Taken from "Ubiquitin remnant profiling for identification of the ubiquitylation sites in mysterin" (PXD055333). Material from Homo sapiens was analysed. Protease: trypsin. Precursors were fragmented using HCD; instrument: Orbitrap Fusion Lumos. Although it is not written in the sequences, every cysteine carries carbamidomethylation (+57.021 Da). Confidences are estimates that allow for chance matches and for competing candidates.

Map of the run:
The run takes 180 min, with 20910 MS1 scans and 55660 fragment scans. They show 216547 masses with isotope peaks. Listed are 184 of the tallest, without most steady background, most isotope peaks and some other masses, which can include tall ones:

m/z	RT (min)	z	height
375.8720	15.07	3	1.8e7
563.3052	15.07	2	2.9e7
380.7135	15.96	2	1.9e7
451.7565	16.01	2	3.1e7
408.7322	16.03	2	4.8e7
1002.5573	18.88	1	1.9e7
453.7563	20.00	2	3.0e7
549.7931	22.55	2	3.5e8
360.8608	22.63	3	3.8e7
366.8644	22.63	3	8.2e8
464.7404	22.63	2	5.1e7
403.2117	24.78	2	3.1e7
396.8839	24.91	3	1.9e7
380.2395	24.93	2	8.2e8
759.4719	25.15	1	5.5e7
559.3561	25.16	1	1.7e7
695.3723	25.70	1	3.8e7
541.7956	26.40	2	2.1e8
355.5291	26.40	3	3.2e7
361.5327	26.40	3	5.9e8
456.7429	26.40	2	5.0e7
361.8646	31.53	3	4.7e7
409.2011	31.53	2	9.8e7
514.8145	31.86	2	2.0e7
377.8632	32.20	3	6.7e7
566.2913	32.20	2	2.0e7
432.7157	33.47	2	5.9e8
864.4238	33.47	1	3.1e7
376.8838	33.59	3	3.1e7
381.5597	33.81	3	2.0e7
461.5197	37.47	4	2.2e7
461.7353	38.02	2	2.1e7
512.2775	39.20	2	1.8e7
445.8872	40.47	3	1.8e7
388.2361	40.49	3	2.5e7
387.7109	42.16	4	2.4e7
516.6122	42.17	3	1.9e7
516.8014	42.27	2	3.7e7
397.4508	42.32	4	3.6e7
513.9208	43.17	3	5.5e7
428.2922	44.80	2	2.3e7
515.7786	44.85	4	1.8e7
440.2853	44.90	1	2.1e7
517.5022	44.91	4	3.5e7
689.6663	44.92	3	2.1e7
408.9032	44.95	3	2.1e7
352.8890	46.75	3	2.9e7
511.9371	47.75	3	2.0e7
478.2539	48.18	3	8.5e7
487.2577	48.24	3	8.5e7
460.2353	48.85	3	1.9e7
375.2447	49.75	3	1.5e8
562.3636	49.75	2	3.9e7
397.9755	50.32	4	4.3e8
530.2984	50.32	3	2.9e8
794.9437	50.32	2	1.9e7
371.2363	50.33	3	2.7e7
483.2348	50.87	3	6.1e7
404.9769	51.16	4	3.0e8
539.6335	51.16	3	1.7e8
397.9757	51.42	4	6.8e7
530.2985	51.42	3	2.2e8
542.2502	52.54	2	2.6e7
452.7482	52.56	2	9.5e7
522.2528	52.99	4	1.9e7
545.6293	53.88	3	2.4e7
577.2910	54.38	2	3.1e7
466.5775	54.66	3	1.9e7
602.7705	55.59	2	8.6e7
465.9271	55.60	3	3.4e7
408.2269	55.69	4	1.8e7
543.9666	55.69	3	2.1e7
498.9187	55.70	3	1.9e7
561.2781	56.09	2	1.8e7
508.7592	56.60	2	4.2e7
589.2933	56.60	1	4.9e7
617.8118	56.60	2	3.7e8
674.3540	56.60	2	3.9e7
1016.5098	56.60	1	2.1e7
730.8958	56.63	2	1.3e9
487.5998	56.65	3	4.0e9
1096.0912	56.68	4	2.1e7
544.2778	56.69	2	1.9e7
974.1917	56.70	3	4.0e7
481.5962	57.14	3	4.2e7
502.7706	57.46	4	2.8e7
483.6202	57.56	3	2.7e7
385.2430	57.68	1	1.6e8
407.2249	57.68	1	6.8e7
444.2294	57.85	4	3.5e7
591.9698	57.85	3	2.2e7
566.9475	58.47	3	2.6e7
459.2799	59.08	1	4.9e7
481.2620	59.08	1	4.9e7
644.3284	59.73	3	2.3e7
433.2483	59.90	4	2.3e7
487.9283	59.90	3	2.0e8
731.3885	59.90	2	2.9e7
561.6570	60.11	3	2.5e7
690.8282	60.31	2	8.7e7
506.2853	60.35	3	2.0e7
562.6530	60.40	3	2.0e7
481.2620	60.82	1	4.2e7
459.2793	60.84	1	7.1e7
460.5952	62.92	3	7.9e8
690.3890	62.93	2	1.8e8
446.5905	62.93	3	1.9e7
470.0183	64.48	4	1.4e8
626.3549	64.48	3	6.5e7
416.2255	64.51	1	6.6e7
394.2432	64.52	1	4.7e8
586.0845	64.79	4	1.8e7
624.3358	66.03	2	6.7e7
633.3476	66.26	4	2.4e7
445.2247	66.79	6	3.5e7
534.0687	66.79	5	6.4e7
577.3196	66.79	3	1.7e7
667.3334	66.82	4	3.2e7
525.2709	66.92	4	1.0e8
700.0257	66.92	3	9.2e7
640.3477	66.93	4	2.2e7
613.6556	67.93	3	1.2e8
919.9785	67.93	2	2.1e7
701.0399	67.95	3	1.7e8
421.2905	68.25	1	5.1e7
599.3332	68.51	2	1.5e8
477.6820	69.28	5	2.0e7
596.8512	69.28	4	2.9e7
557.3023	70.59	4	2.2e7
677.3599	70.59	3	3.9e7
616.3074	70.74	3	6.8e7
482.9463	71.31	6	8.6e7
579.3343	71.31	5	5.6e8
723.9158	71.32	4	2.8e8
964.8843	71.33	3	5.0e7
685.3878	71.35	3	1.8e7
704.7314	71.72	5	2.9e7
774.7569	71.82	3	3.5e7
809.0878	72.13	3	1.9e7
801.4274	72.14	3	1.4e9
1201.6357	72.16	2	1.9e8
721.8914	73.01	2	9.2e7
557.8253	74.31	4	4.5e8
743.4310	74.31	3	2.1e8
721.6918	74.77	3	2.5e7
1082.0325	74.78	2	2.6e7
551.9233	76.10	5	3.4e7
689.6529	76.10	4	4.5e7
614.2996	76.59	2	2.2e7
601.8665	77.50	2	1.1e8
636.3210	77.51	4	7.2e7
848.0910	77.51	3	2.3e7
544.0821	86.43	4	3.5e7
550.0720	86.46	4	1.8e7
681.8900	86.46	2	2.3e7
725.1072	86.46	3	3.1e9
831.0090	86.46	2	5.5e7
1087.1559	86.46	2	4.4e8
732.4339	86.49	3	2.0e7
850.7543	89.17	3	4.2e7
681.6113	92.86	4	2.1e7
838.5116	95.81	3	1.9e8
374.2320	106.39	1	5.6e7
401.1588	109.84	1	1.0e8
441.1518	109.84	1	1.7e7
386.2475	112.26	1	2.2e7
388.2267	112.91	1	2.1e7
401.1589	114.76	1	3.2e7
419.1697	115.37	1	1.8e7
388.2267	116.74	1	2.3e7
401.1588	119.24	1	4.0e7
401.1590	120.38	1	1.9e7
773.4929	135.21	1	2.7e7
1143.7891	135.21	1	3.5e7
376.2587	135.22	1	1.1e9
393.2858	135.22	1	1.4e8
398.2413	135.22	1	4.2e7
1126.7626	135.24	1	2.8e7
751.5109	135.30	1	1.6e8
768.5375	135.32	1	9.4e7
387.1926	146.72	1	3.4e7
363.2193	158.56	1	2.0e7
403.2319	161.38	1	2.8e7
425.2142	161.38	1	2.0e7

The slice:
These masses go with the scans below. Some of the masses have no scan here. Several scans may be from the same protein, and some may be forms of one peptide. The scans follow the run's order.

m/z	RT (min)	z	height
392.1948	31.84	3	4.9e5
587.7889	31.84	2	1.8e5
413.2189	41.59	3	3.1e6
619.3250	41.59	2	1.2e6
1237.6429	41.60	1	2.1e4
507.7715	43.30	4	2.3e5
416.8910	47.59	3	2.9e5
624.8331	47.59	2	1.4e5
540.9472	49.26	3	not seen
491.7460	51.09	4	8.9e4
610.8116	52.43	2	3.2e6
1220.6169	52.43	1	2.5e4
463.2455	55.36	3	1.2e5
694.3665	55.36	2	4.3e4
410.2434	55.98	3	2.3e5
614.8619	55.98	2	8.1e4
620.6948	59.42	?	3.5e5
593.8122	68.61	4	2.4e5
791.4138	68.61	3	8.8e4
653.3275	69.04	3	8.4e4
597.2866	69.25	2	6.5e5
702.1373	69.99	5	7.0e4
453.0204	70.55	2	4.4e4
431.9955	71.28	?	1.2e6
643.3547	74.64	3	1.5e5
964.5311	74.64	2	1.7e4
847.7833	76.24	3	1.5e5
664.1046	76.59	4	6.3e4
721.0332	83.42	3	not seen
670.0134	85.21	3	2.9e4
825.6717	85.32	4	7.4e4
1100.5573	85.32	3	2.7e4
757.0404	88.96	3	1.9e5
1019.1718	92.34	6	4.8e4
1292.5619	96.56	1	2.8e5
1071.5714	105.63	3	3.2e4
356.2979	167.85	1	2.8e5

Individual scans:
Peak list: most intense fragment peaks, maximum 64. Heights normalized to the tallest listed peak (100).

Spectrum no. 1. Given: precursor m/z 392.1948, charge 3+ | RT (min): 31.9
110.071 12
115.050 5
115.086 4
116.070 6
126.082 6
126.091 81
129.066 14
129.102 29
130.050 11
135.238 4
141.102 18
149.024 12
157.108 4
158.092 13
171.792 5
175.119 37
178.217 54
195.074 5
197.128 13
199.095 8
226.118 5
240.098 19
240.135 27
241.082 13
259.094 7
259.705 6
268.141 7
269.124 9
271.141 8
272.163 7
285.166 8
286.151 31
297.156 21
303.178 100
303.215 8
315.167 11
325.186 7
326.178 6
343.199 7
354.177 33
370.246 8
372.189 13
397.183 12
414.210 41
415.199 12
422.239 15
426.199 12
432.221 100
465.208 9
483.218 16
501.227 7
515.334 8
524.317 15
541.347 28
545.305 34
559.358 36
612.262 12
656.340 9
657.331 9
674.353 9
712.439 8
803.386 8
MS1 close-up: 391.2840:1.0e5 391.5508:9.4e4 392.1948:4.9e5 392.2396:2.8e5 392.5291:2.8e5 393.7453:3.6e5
Fragment assignments:
ion	m/z
y1	175.119
y2	303.178
y3	432.221
y4	545.305
y5	674.353
y6	803.386
b2	372.189
b3	501.227
y1-H2O	157.108
y1-NH3	158.092
y2-H2O	285.166
y2-NH3	286.151
y3-H2O	414.210
y3-NH3	415.199
y5-H2O	656.340
y5-NH3	657.331
b2-H2O	354.177
b3-H2O	483.218
b4-H2O	612.262
int(EE-H2O)	241.082
int(EE)	259.094
First choice: EK[GG]EELEQR
Certainty: 99%

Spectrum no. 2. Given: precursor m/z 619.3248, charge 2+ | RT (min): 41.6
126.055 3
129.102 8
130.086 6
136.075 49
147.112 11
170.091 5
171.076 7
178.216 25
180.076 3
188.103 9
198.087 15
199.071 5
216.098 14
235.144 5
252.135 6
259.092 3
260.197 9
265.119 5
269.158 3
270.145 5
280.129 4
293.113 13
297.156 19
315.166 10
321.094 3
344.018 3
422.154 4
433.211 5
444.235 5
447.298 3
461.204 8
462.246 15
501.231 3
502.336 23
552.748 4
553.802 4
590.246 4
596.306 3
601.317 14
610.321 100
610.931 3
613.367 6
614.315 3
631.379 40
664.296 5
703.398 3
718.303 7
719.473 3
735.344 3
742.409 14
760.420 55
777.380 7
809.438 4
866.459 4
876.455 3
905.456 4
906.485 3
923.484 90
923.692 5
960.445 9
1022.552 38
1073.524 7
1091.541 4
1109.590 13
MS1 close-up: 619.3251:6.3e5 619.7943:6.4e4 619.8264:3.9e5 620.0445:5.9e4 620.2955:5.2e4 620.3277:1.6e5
Fragment assignments:
ion	m/z
y1	147.112
y2	260.197
y3	502.336
y4	631.379
y5	760.420
y6	923.484
y6^2+	462.246
y7	1022.552
y8	1109.590
b2	216.098
b3	315.166
b8	1091.541
y1-H2O	129.102
y1-NH3	130.086
y4-H2O	613.367
y5-H2O	742.409
b2-H2O	198.087
b2-NH3	199.071
b3-H2O	297.156
b4-NH3	461.204
b5-NH3	590.246
b6-H2O	718.303
b7-H2O	960.445
b8-H2O	1073.524
a2	188.103
precursor-H2O^2+	610.321
int(EE)	259.092
int(YE-CO)	265.119
int(YE)	293.113
int(YEE)	422.154
int(EEK[GG])	501.231
int(EEK[GG]L)	614.315
int(YEEK[GG])	664.296
imm. Y	136.075
First choice: QSVYEEK[GG]LK
Certainty: 99%

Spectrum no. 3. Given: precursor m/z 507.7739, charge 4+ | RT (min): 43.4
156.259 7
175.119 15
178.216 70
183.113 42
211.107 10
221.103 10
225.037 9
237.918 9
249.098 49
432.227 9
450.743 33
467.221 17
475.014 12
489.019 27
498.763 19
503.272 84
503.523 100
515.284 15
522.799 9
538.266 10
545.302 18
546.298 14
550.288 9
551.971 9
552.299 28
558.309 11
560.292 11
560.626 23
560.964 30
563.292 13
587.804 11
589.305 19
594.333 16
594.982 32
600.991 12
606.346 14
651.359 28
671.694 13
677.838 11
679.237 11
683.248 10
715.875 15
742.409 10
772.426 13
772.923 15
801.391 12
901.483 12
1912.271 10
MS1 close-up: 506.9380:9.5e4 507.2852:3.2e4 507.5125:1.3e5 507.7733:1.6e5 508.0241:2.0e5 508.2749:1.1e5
Fragment assignments:
ion	m/z
y1	175.119
y3	432.227
y4	545.302
y7^2+	522.799
y9^2+	651.359
y10^2+	715.875
y11^2+	772.426
y11^3+	515.284
y13^3+	600.991
b2-NH3	211.107
b4-H2O	467.221
precursor-H2O^4+	503.272
precursor-NH3^4+	503.523
y11^2+ iso1	772.923
First choice: QVEQLEKEKK[GG]ELQER
Certainty: 65%
Lower-ranked matches: QVEQLEKEK[GG]KELQER (20%); QVEQLEK[GG]EKKELQER (10%)

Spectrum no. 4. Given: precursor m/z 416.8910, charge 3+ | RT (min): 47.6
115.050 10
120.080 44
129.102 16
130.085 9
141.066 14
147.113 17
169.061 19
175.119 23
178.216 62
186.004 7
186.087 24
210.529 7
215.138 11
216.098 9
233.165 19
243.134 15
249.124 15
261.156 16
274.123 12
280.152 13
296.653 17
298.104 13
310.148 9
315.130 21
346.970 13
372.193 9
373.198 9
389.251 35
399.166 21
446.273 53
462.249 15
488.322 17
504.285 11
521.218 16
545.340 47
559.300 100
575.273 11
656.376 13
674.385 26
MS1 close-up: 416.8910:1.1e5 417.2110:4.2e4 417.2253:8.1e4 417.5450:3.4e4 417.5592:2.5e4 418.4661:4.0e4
Fragment assignments:
ion	m/z
y1	147.113
y2	389.251
y3	446.273
y4	545.340
y5	674.385
b2	186.087
b3	315.130
b5	575.273
y1-H2O	129.102
y1-NH3	130.085
y5-H2O	656.376
b2-NH3	169.061
b3-NH3	298.104
int(LE-CO)	215.138
int(LE)	243.134
imm. F	120.080
First choice: ANEFLEVGK[GG]K
Certainty: 98%

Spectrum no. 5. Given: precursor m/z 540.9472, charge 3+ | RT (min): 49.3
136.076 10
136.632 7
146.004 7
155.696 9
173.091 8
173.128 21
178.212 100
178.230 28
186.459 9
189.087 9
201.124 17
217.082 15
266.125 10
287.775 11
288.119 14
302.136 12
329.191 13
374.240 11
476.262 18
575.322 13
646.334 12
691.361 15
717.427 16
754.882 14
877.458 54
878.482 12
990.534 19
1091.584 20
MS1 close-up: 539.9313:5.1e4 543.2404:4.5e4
Fragment assignments:
ion	m/z
y3	374.240
y5	717.427
y6	877.458
y7	990.534
y8	1091.584
y10^2+	646.334
b2	201.124
a2	173.128
int(SEA)	288.119
int(AET)	302.136
First choice: ISEAETLCTK[GG]NLK
Certainty: 90%
Lower-ranked matches: ISEAETLCTKNLK[GG] (10%)

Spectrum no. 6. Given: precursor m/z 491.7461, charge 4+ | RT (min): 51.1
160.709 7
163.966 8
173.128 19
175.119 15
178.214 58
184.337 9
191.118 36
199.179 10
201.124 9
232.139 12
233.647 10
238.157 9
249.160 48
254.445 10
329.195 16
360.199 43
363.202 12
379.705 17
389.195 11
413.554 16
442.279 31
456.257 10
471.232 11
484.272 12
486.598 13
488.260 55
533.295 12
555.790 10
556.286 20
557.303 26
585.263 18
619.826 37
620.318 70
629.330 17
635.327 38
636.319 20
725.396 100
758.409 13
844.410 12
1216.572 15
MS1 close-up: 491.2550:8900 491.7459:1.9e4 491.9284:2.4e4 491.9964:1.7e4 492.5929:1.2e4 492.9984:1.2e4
Fragment assignments:
ion	m/z
y1	175.119
y3	360.199
y4	488.260
y5	635.327
b2	201.124
b10	1216.572
y4-NH3	471.232
a2	173.128
First choice: TVK[GG]HFSTEDGIFQGQR
Certainty: 90%

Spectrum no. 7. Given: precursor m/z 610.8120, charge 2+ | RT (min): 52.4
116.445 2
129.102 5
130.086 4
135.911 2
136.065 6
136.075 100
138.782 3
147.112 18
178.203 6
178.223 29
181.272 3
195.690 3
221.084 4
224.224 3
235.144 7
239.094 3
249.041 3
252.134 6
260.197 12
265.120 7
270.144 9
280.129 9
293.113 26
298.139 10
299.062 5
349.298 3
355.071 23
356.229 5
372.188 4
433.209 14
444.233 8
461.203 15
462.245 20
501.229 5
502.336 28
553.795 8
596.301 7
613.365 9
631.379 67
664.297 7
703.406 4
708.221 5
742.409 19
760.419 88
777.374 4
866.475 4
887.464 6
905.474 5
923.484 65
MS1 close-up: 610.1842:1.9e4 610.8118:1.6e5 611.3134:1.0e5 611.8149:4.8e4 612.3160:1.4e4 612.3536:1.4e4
Compared with scan 2, this peptide measures about 17.03 Da lighter. The peaks in common include scan 2's y1, y2, y3, y4, y5, y6 and y6^2+. Moved by the same mass: that scan's b3 to 298.139.
Fragment assignments:
ion	m/z
y1	147.112
y2	260.197
y3	502.336
y4	631.379
y5	760.419
y6	923.484
y6^2+	462.245
b3	298.139
b4	461.203
y1-H2O	129.102
y1-NH3	130.086
y4-H2O	613.365
y5-H2O	742.409
y6-H2O	905.474
b3-H2O	280.129
a3	270.144
a4	433.209
int(YE-CO)	265.120
int(YE)	293.113
int(K[GG]L)	356.229
int(EK[GG])	372.188
int(EEK[GG])	501.229
int(YEEK[GG])	664.297
imm. Y	136.075
First choice: [Gln->pyro-Glu]-QSVYEEK[GG]LK
Certainty: 99%

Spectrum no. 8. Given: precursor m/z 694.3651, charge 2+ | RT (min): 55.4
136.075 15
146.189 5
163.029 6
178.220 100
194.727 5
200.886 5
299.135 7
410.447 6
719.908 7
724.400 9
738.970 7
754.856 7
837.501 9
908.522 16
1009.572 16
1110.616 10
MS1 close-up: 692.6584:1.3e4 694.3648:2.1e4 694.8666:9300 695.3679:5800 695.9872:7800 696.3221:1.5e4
Fragment assignments:
ion	m/z
y5	724.400
y7	908.522
y8	1009.572
y9	1110.616
imm. Y	136.075
First choice: GGYTTALK[GG]SFTK
Certainty: 70%
Lower-ranked matches: GGYTTALKSFTK[GG] (15%)

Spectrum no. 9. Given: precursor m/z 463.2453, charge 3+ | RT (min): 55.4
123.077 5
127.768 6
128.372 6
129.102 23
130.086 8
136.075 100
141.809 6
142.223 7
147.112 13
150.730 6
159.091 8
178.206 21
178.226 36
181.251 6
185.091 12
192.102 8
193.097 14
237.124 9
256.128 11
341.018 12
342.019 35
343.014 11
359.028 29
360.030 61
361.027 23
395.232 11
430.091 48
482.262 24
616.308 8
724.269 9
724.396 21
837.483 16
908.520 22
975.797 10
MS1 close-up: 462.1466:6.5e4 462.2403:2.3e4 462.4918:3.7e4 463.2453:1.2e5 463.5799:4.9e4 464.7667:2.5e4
Fragment assignments:
ion	m/z
y1	147.112
y3	395.232
y4	482.262
y5	724.396
y6	837.483
y7	908.520
y1-H2O	129.102
y1-NH3	130.086
imm. Y	136.075
First choice: GGYTTALK[GG]SFTK
Certainty: 99%

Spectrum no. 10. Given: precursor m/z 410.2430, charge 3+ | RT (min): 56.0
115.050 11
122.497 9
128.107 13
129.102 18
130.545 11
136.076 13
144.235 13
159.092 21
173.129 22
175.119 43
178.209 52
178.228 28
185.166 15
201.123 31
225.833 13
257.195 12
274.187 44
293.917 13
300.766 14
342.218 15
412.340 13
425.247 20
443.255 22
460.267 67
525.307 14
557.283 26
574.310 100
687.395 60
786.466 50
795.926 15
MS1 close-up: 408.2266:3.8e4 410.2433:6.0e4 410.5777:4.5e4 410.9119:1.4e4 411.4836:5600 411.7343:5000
Fragment assignments:
ion	m/z
y1	175.119
y2	274.187
y3	460.267
y4	574.310
y5	687.395
y6	786.466
b2	201.123
y4-NH3	557.283
b3-H2O	425.247
b4-NH3	525.307
a2	173.129
imm. W	159.092
First choice: VTK[GG]VLNWVR
Certainty: 99%

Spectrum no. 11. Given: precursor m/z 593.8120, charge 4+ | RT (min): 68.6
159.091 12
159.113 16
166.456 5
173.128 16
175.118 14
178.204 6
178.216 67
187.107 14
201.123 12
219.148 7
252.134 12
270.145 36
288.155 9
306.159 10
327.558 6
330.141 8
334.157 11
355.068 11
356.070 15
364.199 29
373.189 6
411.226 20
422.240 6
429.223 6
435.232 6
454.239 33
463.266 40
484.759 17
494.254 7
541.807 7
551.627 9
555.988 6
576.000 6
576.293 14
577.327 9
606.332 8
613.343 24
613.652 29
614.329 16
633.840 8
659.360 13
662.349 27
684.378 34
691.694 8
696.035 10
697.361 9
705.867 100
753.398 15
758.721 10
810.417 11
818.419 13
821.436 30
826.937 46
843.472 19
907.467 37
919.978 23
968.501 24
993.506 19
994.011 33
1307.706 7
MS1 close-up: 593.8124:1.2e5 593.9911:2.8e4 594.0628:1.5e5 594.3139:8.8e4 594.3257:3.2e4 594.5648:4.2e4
Fragment assignments:
ion	m/z
y1	175.118
y5	613.343
y6	684.378
y7	821.436
y7^2+	411.226
y8	968.501
y8^2+	484.759
y11^2+	633.840
y12^2+	662.349
y13^2+	705.867
y14^2+	826.937
y14^3+	551.627
y15^2+	919.978
y15^3+	613.652
y16^2+	993.506
b2	187.107
b3	288.155
y13-NH3^2+	697.361
y14-NH3^2+	818.419
b3-H2O	270.145
a2	159.113
int(TV-CO)	173.128
int(TV)	201.123
int(FW-CO)	306.159
int(SGNA)	330.141
int(FW)	334.157
int(WK[GG])	429.223
int(FWK[GG])	576.293
imm. W	159.091
y16^2+ iso1	994.011
First choice: VSTVFWK[GG]SGNALFHASTLHR
Certainty: 99%

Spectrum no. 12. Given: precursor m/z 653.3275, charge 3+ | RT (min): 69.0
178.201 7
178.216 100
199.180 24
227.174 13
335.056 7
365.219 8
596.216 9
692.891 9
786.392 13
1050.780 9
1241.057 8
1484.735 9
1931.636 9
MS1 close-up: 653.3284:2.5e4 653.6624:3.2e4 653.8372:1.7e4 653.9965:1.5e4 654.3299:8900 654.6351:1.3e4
Fragment assignments:
ion	m/z
y3	365.219
y12	1484.735
y13^2+	786.392
b2	227.174
a2	199.180
First choice: LLCSTGEYDK[GG]AIQAFK
Certainty: 90%

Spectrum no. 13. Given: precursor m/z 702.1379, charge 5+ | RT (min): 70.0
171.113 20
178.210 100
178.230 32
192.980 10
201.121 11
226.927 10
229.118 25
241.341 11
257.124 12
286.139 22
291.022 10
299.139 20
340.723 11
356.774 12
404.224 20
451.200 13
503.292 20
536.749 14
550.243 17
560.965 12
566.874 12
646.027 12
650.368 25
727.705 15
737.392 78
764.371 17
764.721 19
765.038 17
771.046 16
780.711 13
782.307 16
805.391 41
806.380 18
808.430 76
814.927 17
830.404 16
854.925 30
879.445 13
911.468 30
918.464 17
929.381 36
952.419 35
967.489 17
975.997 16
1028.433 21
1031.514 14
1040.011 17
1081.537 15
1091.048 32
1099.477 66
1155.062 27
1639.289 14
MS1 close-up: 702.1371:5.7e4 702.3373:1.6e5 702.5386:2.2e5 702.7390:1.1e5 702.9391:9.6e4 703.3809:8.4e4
Fragment assignments:
ion	m/z
y3	404.224
y4	503.292
y5	650.368
y6	737.392
y7	808.430
y13^2+	805.391
y14^2+	854.925
y15^2+	911.468
y17^2+	1040.011
y19^2+	1155.062
b2	171.113
b3	286.139
b10	952.419
b11	1099.477
b11^2+	550.243
y17-NH3^2+	1031.514
y18-H2O^2+	1081.537
int(ID-CO)	201.121
int(ID)	229.118
int(AAN)	257.124
First choice: GIDSEGHAANFVETEQIVHYN[Deamidated]GSK[GG]ASFVQTR
Certainty: 90%

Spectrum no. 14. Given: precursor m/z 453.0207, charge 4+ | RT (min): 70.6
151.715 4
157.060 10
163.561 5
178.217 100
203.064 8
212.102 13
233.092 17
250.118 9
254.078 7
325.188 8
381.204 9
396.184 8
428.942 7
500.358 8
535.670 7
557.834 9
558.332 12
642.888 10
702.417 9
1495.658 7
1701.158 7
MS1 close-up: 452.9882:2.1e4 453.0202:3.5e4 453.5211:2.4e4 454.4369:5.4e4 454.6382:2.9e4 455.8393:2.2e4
Fragment assignments:
ion	m/z
y6	702.417
y9^2+	557.834
y11^2+	642.888
y9^2+ iso1	558.332
First choice: SGPGLIGLGIK[GG]ALQDKK
Certainty: 50%
Lower-ranked matches: SGPGLIGLGIKALQDK[GG]K (5%); other (45%)

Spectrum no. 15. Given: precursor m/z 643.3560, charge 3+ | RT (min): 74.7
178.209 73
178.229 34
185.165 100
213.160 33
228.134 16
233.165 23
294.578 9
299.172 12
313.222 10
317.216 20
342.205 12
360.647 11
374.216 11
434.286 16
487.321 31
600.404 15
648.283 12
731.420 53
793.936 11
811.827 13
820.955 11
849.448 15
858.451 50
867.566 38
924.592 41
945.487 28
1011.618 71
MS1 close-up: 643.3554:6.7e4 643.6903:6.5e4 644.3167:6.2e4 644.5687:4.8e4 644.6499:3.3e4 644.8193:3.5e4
Fragment assignments:
ion	m/z
y3	317.216
y5	487.321
y6	600.404
y9	867.566
y9^2+	434.286
y10	924.592
y11	1011.618
y15^2+	793.936
y16^2+	858.451
b2	213.160
b3	342.205
y16-H2O^2+	849.448
a2	185.165
int(GLG)	228.134
First choice: LVEMDSK[GG]SGPGLIGLGIK
Certainty: 90%

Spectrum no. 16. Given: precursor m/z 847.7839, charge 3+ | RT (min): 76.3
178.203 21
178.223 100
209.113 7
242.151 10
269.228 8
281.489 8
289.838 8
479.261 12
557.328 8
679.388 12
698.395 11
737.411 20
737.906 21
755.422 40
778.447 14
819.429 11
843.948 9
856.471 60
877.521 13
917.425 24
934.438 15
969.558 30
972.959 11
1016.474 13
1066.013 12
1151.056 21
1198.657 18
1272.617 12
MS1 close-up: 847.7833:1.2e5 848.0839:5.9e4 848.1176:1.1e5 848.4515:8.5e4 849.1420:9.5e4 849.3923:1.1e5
Fragment assignments:
ion	m/z
y6	698.395
y7	755.422
y8	856.471
y9	969.558
y11	1198.657
b9	917.425
First choice: KGDSSAEELK[GG]LATQLTGPVMPVR
Certainty: 75%
Lower-ranked matches: K[GG]GDSSAEELKLATQLTGPVMPVR (15%)

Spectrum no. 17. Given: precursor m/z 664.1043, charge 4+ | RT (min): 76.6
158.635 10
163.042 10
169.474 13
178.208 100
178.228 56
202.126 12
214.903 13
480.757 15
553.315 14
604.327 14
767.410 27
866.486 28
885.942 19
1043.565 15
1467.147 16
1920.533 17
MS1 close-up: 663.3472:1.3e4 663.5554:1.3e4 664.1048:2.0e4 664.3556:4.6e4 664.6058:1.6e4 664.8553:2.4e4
Fragment assignments:
ion	m/z
y6	767.410
y7	866.486
b10^2+	553.315
b14-NH3^2+	885.942
First choice: KPPKPQLMANYYNK[GG]VSTVFWK
Certainty: 45%
Lower-ranked matches: K[GG]PPKPQLMANYYNKVSTVFWK (10%); KPPK[GG]PQLMANYYNKVSTVFWK (5%); other (40%)

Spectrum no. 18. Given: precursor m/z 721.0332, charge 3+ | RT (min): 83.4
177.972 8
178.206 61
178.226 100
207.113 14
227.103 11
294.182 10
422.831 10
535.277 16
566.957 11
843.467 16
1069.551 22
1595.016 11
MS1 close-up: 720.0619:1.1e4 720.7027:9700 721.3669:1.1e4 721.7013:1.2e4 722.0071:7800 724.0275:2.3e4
Fragment assignments:
ion	m/z
y2	294.182
y7	843.467
y9	1069.551
y9^2+	535.277
a2	207.113
First choice: SFTK[GG]ASELNPESIYSVFK
Certainty: 60%
Lower-ranked matches: other (40%)

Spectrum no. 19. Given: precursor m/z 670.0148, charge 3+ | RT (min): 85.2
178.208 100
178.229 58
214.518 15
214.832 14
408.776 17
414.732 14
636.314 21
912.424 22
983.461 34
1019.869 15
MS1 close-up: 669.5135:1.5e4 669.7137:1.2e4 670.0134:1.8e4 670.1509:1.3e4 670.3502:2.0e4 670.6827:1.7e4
Fragment assignments:
ion	m/z
y5	636.314
y7	912.424
y8	983.461
First choice: SNGAIQK[GG]IVAFENAFER
Certainty: 60%
Lower-ranked matches: other (40%)

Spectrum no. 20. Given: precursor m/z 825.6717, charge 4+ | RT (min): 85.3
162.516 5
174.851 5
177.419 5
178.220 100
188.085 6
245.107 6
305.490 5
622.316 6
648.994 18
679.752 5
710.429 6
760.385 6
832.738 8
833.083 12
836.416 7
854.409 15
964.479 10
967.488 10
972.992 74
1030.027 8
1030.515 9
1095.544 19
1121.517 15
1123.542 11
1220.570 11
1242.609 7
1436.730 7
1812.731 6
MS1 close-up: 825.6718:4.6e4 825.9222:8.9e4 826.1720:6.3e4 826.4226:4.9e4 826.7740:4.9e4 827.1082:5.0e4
Fragment assignments:
ion	m/z
y9	1121.517
y10	1220.570
y16^2+	972.992
y16^3+	648.994
b7	854.409
b8	967.488
b9	1095.544
b10	1242.609
y16-NH3^2+	964.479
First choice: VPIWDQDIQFLPGSQK[GG]LVTCTGYHQVR
Certainty: 90%

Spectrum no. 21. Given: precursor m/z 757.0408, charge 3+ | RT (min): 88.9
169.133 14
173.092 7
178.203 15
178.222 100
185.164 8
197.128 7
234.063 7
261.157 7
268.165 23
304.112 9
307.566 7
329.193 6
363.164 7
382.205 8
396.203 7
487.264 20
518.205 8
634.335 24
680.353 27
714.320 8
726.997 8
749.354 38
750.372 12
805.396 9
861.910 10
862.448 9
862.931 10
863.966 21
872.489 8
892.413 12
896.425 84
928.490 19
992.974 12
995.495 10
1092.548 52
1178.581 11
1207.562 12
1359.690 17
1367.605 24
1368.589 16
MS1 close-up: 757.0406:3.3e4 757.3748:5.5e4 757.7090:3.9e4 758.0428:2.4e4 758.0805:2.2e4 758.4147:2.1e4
Fragment assignments:
ion	m/z
y3	329.193
y5	487.264
y6	634.335
y7	749.354
y8	896.425
y9	995.495
y10	1092.548
y11	1207.562
y12	1367.605
y14^2+	861.910
b2	173.092
b3-H2O	268.165
int(PV-CO)	169.133
int(PV)	197.128
int(FGTG)	363.164
int(K[GG]CD)	518.205
First choice: ATIFNLK[GG]CDPVFDFGTGPR
Certainty: 99%

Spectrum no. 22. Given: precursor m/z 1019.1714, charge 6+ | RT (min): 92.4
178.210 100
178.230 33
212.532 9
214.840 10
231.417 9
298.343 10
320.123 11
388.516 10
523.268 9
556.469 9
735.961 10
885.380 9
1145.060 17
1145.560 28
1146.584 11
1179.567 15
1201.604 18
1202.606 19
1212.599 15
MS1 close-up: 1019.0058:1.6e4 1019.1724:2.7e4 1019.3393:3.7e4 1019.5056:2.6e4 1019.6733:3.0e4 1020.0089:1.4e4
Fragment assignments: nothing assigned
First choice: no reliable match

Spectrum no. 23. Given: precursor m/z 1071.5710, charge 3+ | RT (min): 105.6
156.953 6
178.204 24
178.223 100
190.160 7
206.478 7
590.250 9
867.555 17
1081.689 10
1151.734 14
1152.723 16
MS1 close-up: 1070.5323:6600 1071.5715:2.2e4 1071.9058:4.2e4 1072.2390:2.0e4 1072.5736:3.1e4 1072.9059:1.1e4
Fragment assignments:
ion	m/z
y8	867.555
y11	1151.734
First choice: LLESK[GG]EELDSLMTDETIANVPILILGNK
Certainty: 60%
Lower-ranked matches: other (40%)

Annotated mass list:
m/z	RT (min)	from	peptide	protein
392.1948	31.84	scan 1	EK[GG]EELEQR	EIF3A
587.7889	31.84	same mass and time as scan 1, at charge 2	EK[GG]EELEQR	EIF3A
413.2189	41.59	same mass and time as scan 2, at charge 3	QSVYEEK[GG]LK	EIF3A
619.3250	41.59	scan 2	QSVYEEK[GG]LK	EIF3A
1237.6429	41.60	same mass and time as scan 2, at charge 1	QSVYEEK[GG]LK	EIF3A
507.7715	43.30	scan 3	QVEQLEKEKK[GG]ELQER (site uncertain)	EIF3A
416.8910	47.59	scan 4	ANEFLEVGK[GG]K	EIF3A
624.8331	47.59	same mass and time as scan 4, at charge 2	ANEFLEVGK[GG]K	EIF3A
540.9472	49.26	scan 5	ISEAETLCTK[GG]NLK (site uncertain)	SKIC3
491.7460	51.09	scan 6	TVK[GG]HFSTEDGIFQGQR	WDR74
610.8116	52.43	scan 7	[Gln->pyro-Glu]-QSVYEEK[GG]LK	EIF3A
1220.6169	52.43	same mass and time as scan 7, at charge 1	[Gln->pyro-Glu]-QSVYEEK[GG]LK	EIF3A
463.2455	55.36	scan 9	GGYTTALK[GG]SFTK	SKIC3
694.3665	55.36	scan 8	GGYTTALK[GG]SFTK (site uncertain)	SKIC3
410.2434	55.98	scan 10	VTK[GG]VLNWVR	EIF3A
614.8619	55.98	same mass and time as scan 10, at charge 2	VTK[GG]VLNWVR	EIF3A
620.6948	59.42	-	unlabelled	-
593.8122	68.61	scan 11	VSTVFWK[GG]SGNALFHASTLHR	EIF3A
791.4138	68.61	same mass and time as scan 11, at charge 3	VSTVFWK[GG]SGNALFHASTLHR	EIF3A
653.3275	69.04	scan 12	LLCSTGEYDK[GG]AIQAFK	SKIC3
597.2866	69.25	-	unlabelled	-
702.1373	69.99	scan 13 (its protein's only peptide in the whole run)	GIDSEGHAANFVETEQIVHYN[Deamidated]GSK[GG]ASFVQTR	SACM1L (rests on one peptide)
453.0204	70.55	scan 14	SGPGLIGLGIK[GG]ALQDKK (uncertain)	SKIC3, if the peptide is right
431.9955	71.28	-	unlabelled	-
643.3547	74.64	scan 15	LVEMDSK[GG]SGPGLIGLGIK	SKIC3
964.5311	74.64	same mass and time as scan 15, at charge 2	LVEMDSK[GG]SGPGLIGLGIK	SKIC3
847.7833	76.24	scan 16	KGDSSAEELK[GG]LATQLTGPVMPVR (site uncertain)	RPL13
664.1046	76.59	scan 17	KPPKPQLMANYYNK[GG]VSTVFWK (only a guess)	EIF3A, if the peptide is right
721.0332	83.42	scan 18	SFTK[GG]ASELNPESIYSVFK (uncertain)	SKIC3, if the peptide is right
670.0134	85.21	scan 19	SNGAIQK[GG]IVAFENAFER (uncertain)	USO1, if the peptide is right
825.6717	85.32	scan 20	VPIWDQDIQFLPGSQK[GG]LVTCTGYHQVR	WDR74
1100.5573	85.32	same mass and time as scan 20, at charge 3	VPIWDQDIQFLPGSQK[GG]LVTCTGYHQVR	WDR74
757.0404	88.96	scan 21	ATIFNLK[GG]CDPVFDFGTGPR	EIF2A
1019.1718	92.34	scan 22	unlabelled	-
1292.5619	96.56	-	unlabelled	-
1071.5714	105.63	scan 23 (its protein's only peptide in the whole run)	LLESK[GG]EELDSLMTDETIANVPILILGNK (uncertain)	SAR1B, if the peptide is right (rests on one peptide)
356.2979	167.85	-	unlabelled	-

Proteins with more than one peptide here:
- Scans 1, 2, 3, 4, 7, 10 and 11: 6 peptides of Eukaryotic translation initiation factor 3 subunit A (EIF3A, Q14152). These scans cover residues 15-24, 279-298, 407-415, 590-597, 673-687 and 769-777 of its 1382 residues. Scan 17 may belong here too.
- Scans 5, 8, 9, 12 and 15: 4 peptides of Superkiller complex protein 3 (SKIC3, Q6PGP7). These scans cover residues 264-281, 612-623, 1029-1044 and 1342-1354 of its 1564 residues. Scans 14 and 18 may belong here too.
- Scans 6 and 20: 2 peptides of WD repeat-containing protein 74 (WDR74, Q6RFH5). These scans cover residues 66-81 and 182-208 of its 385 residues.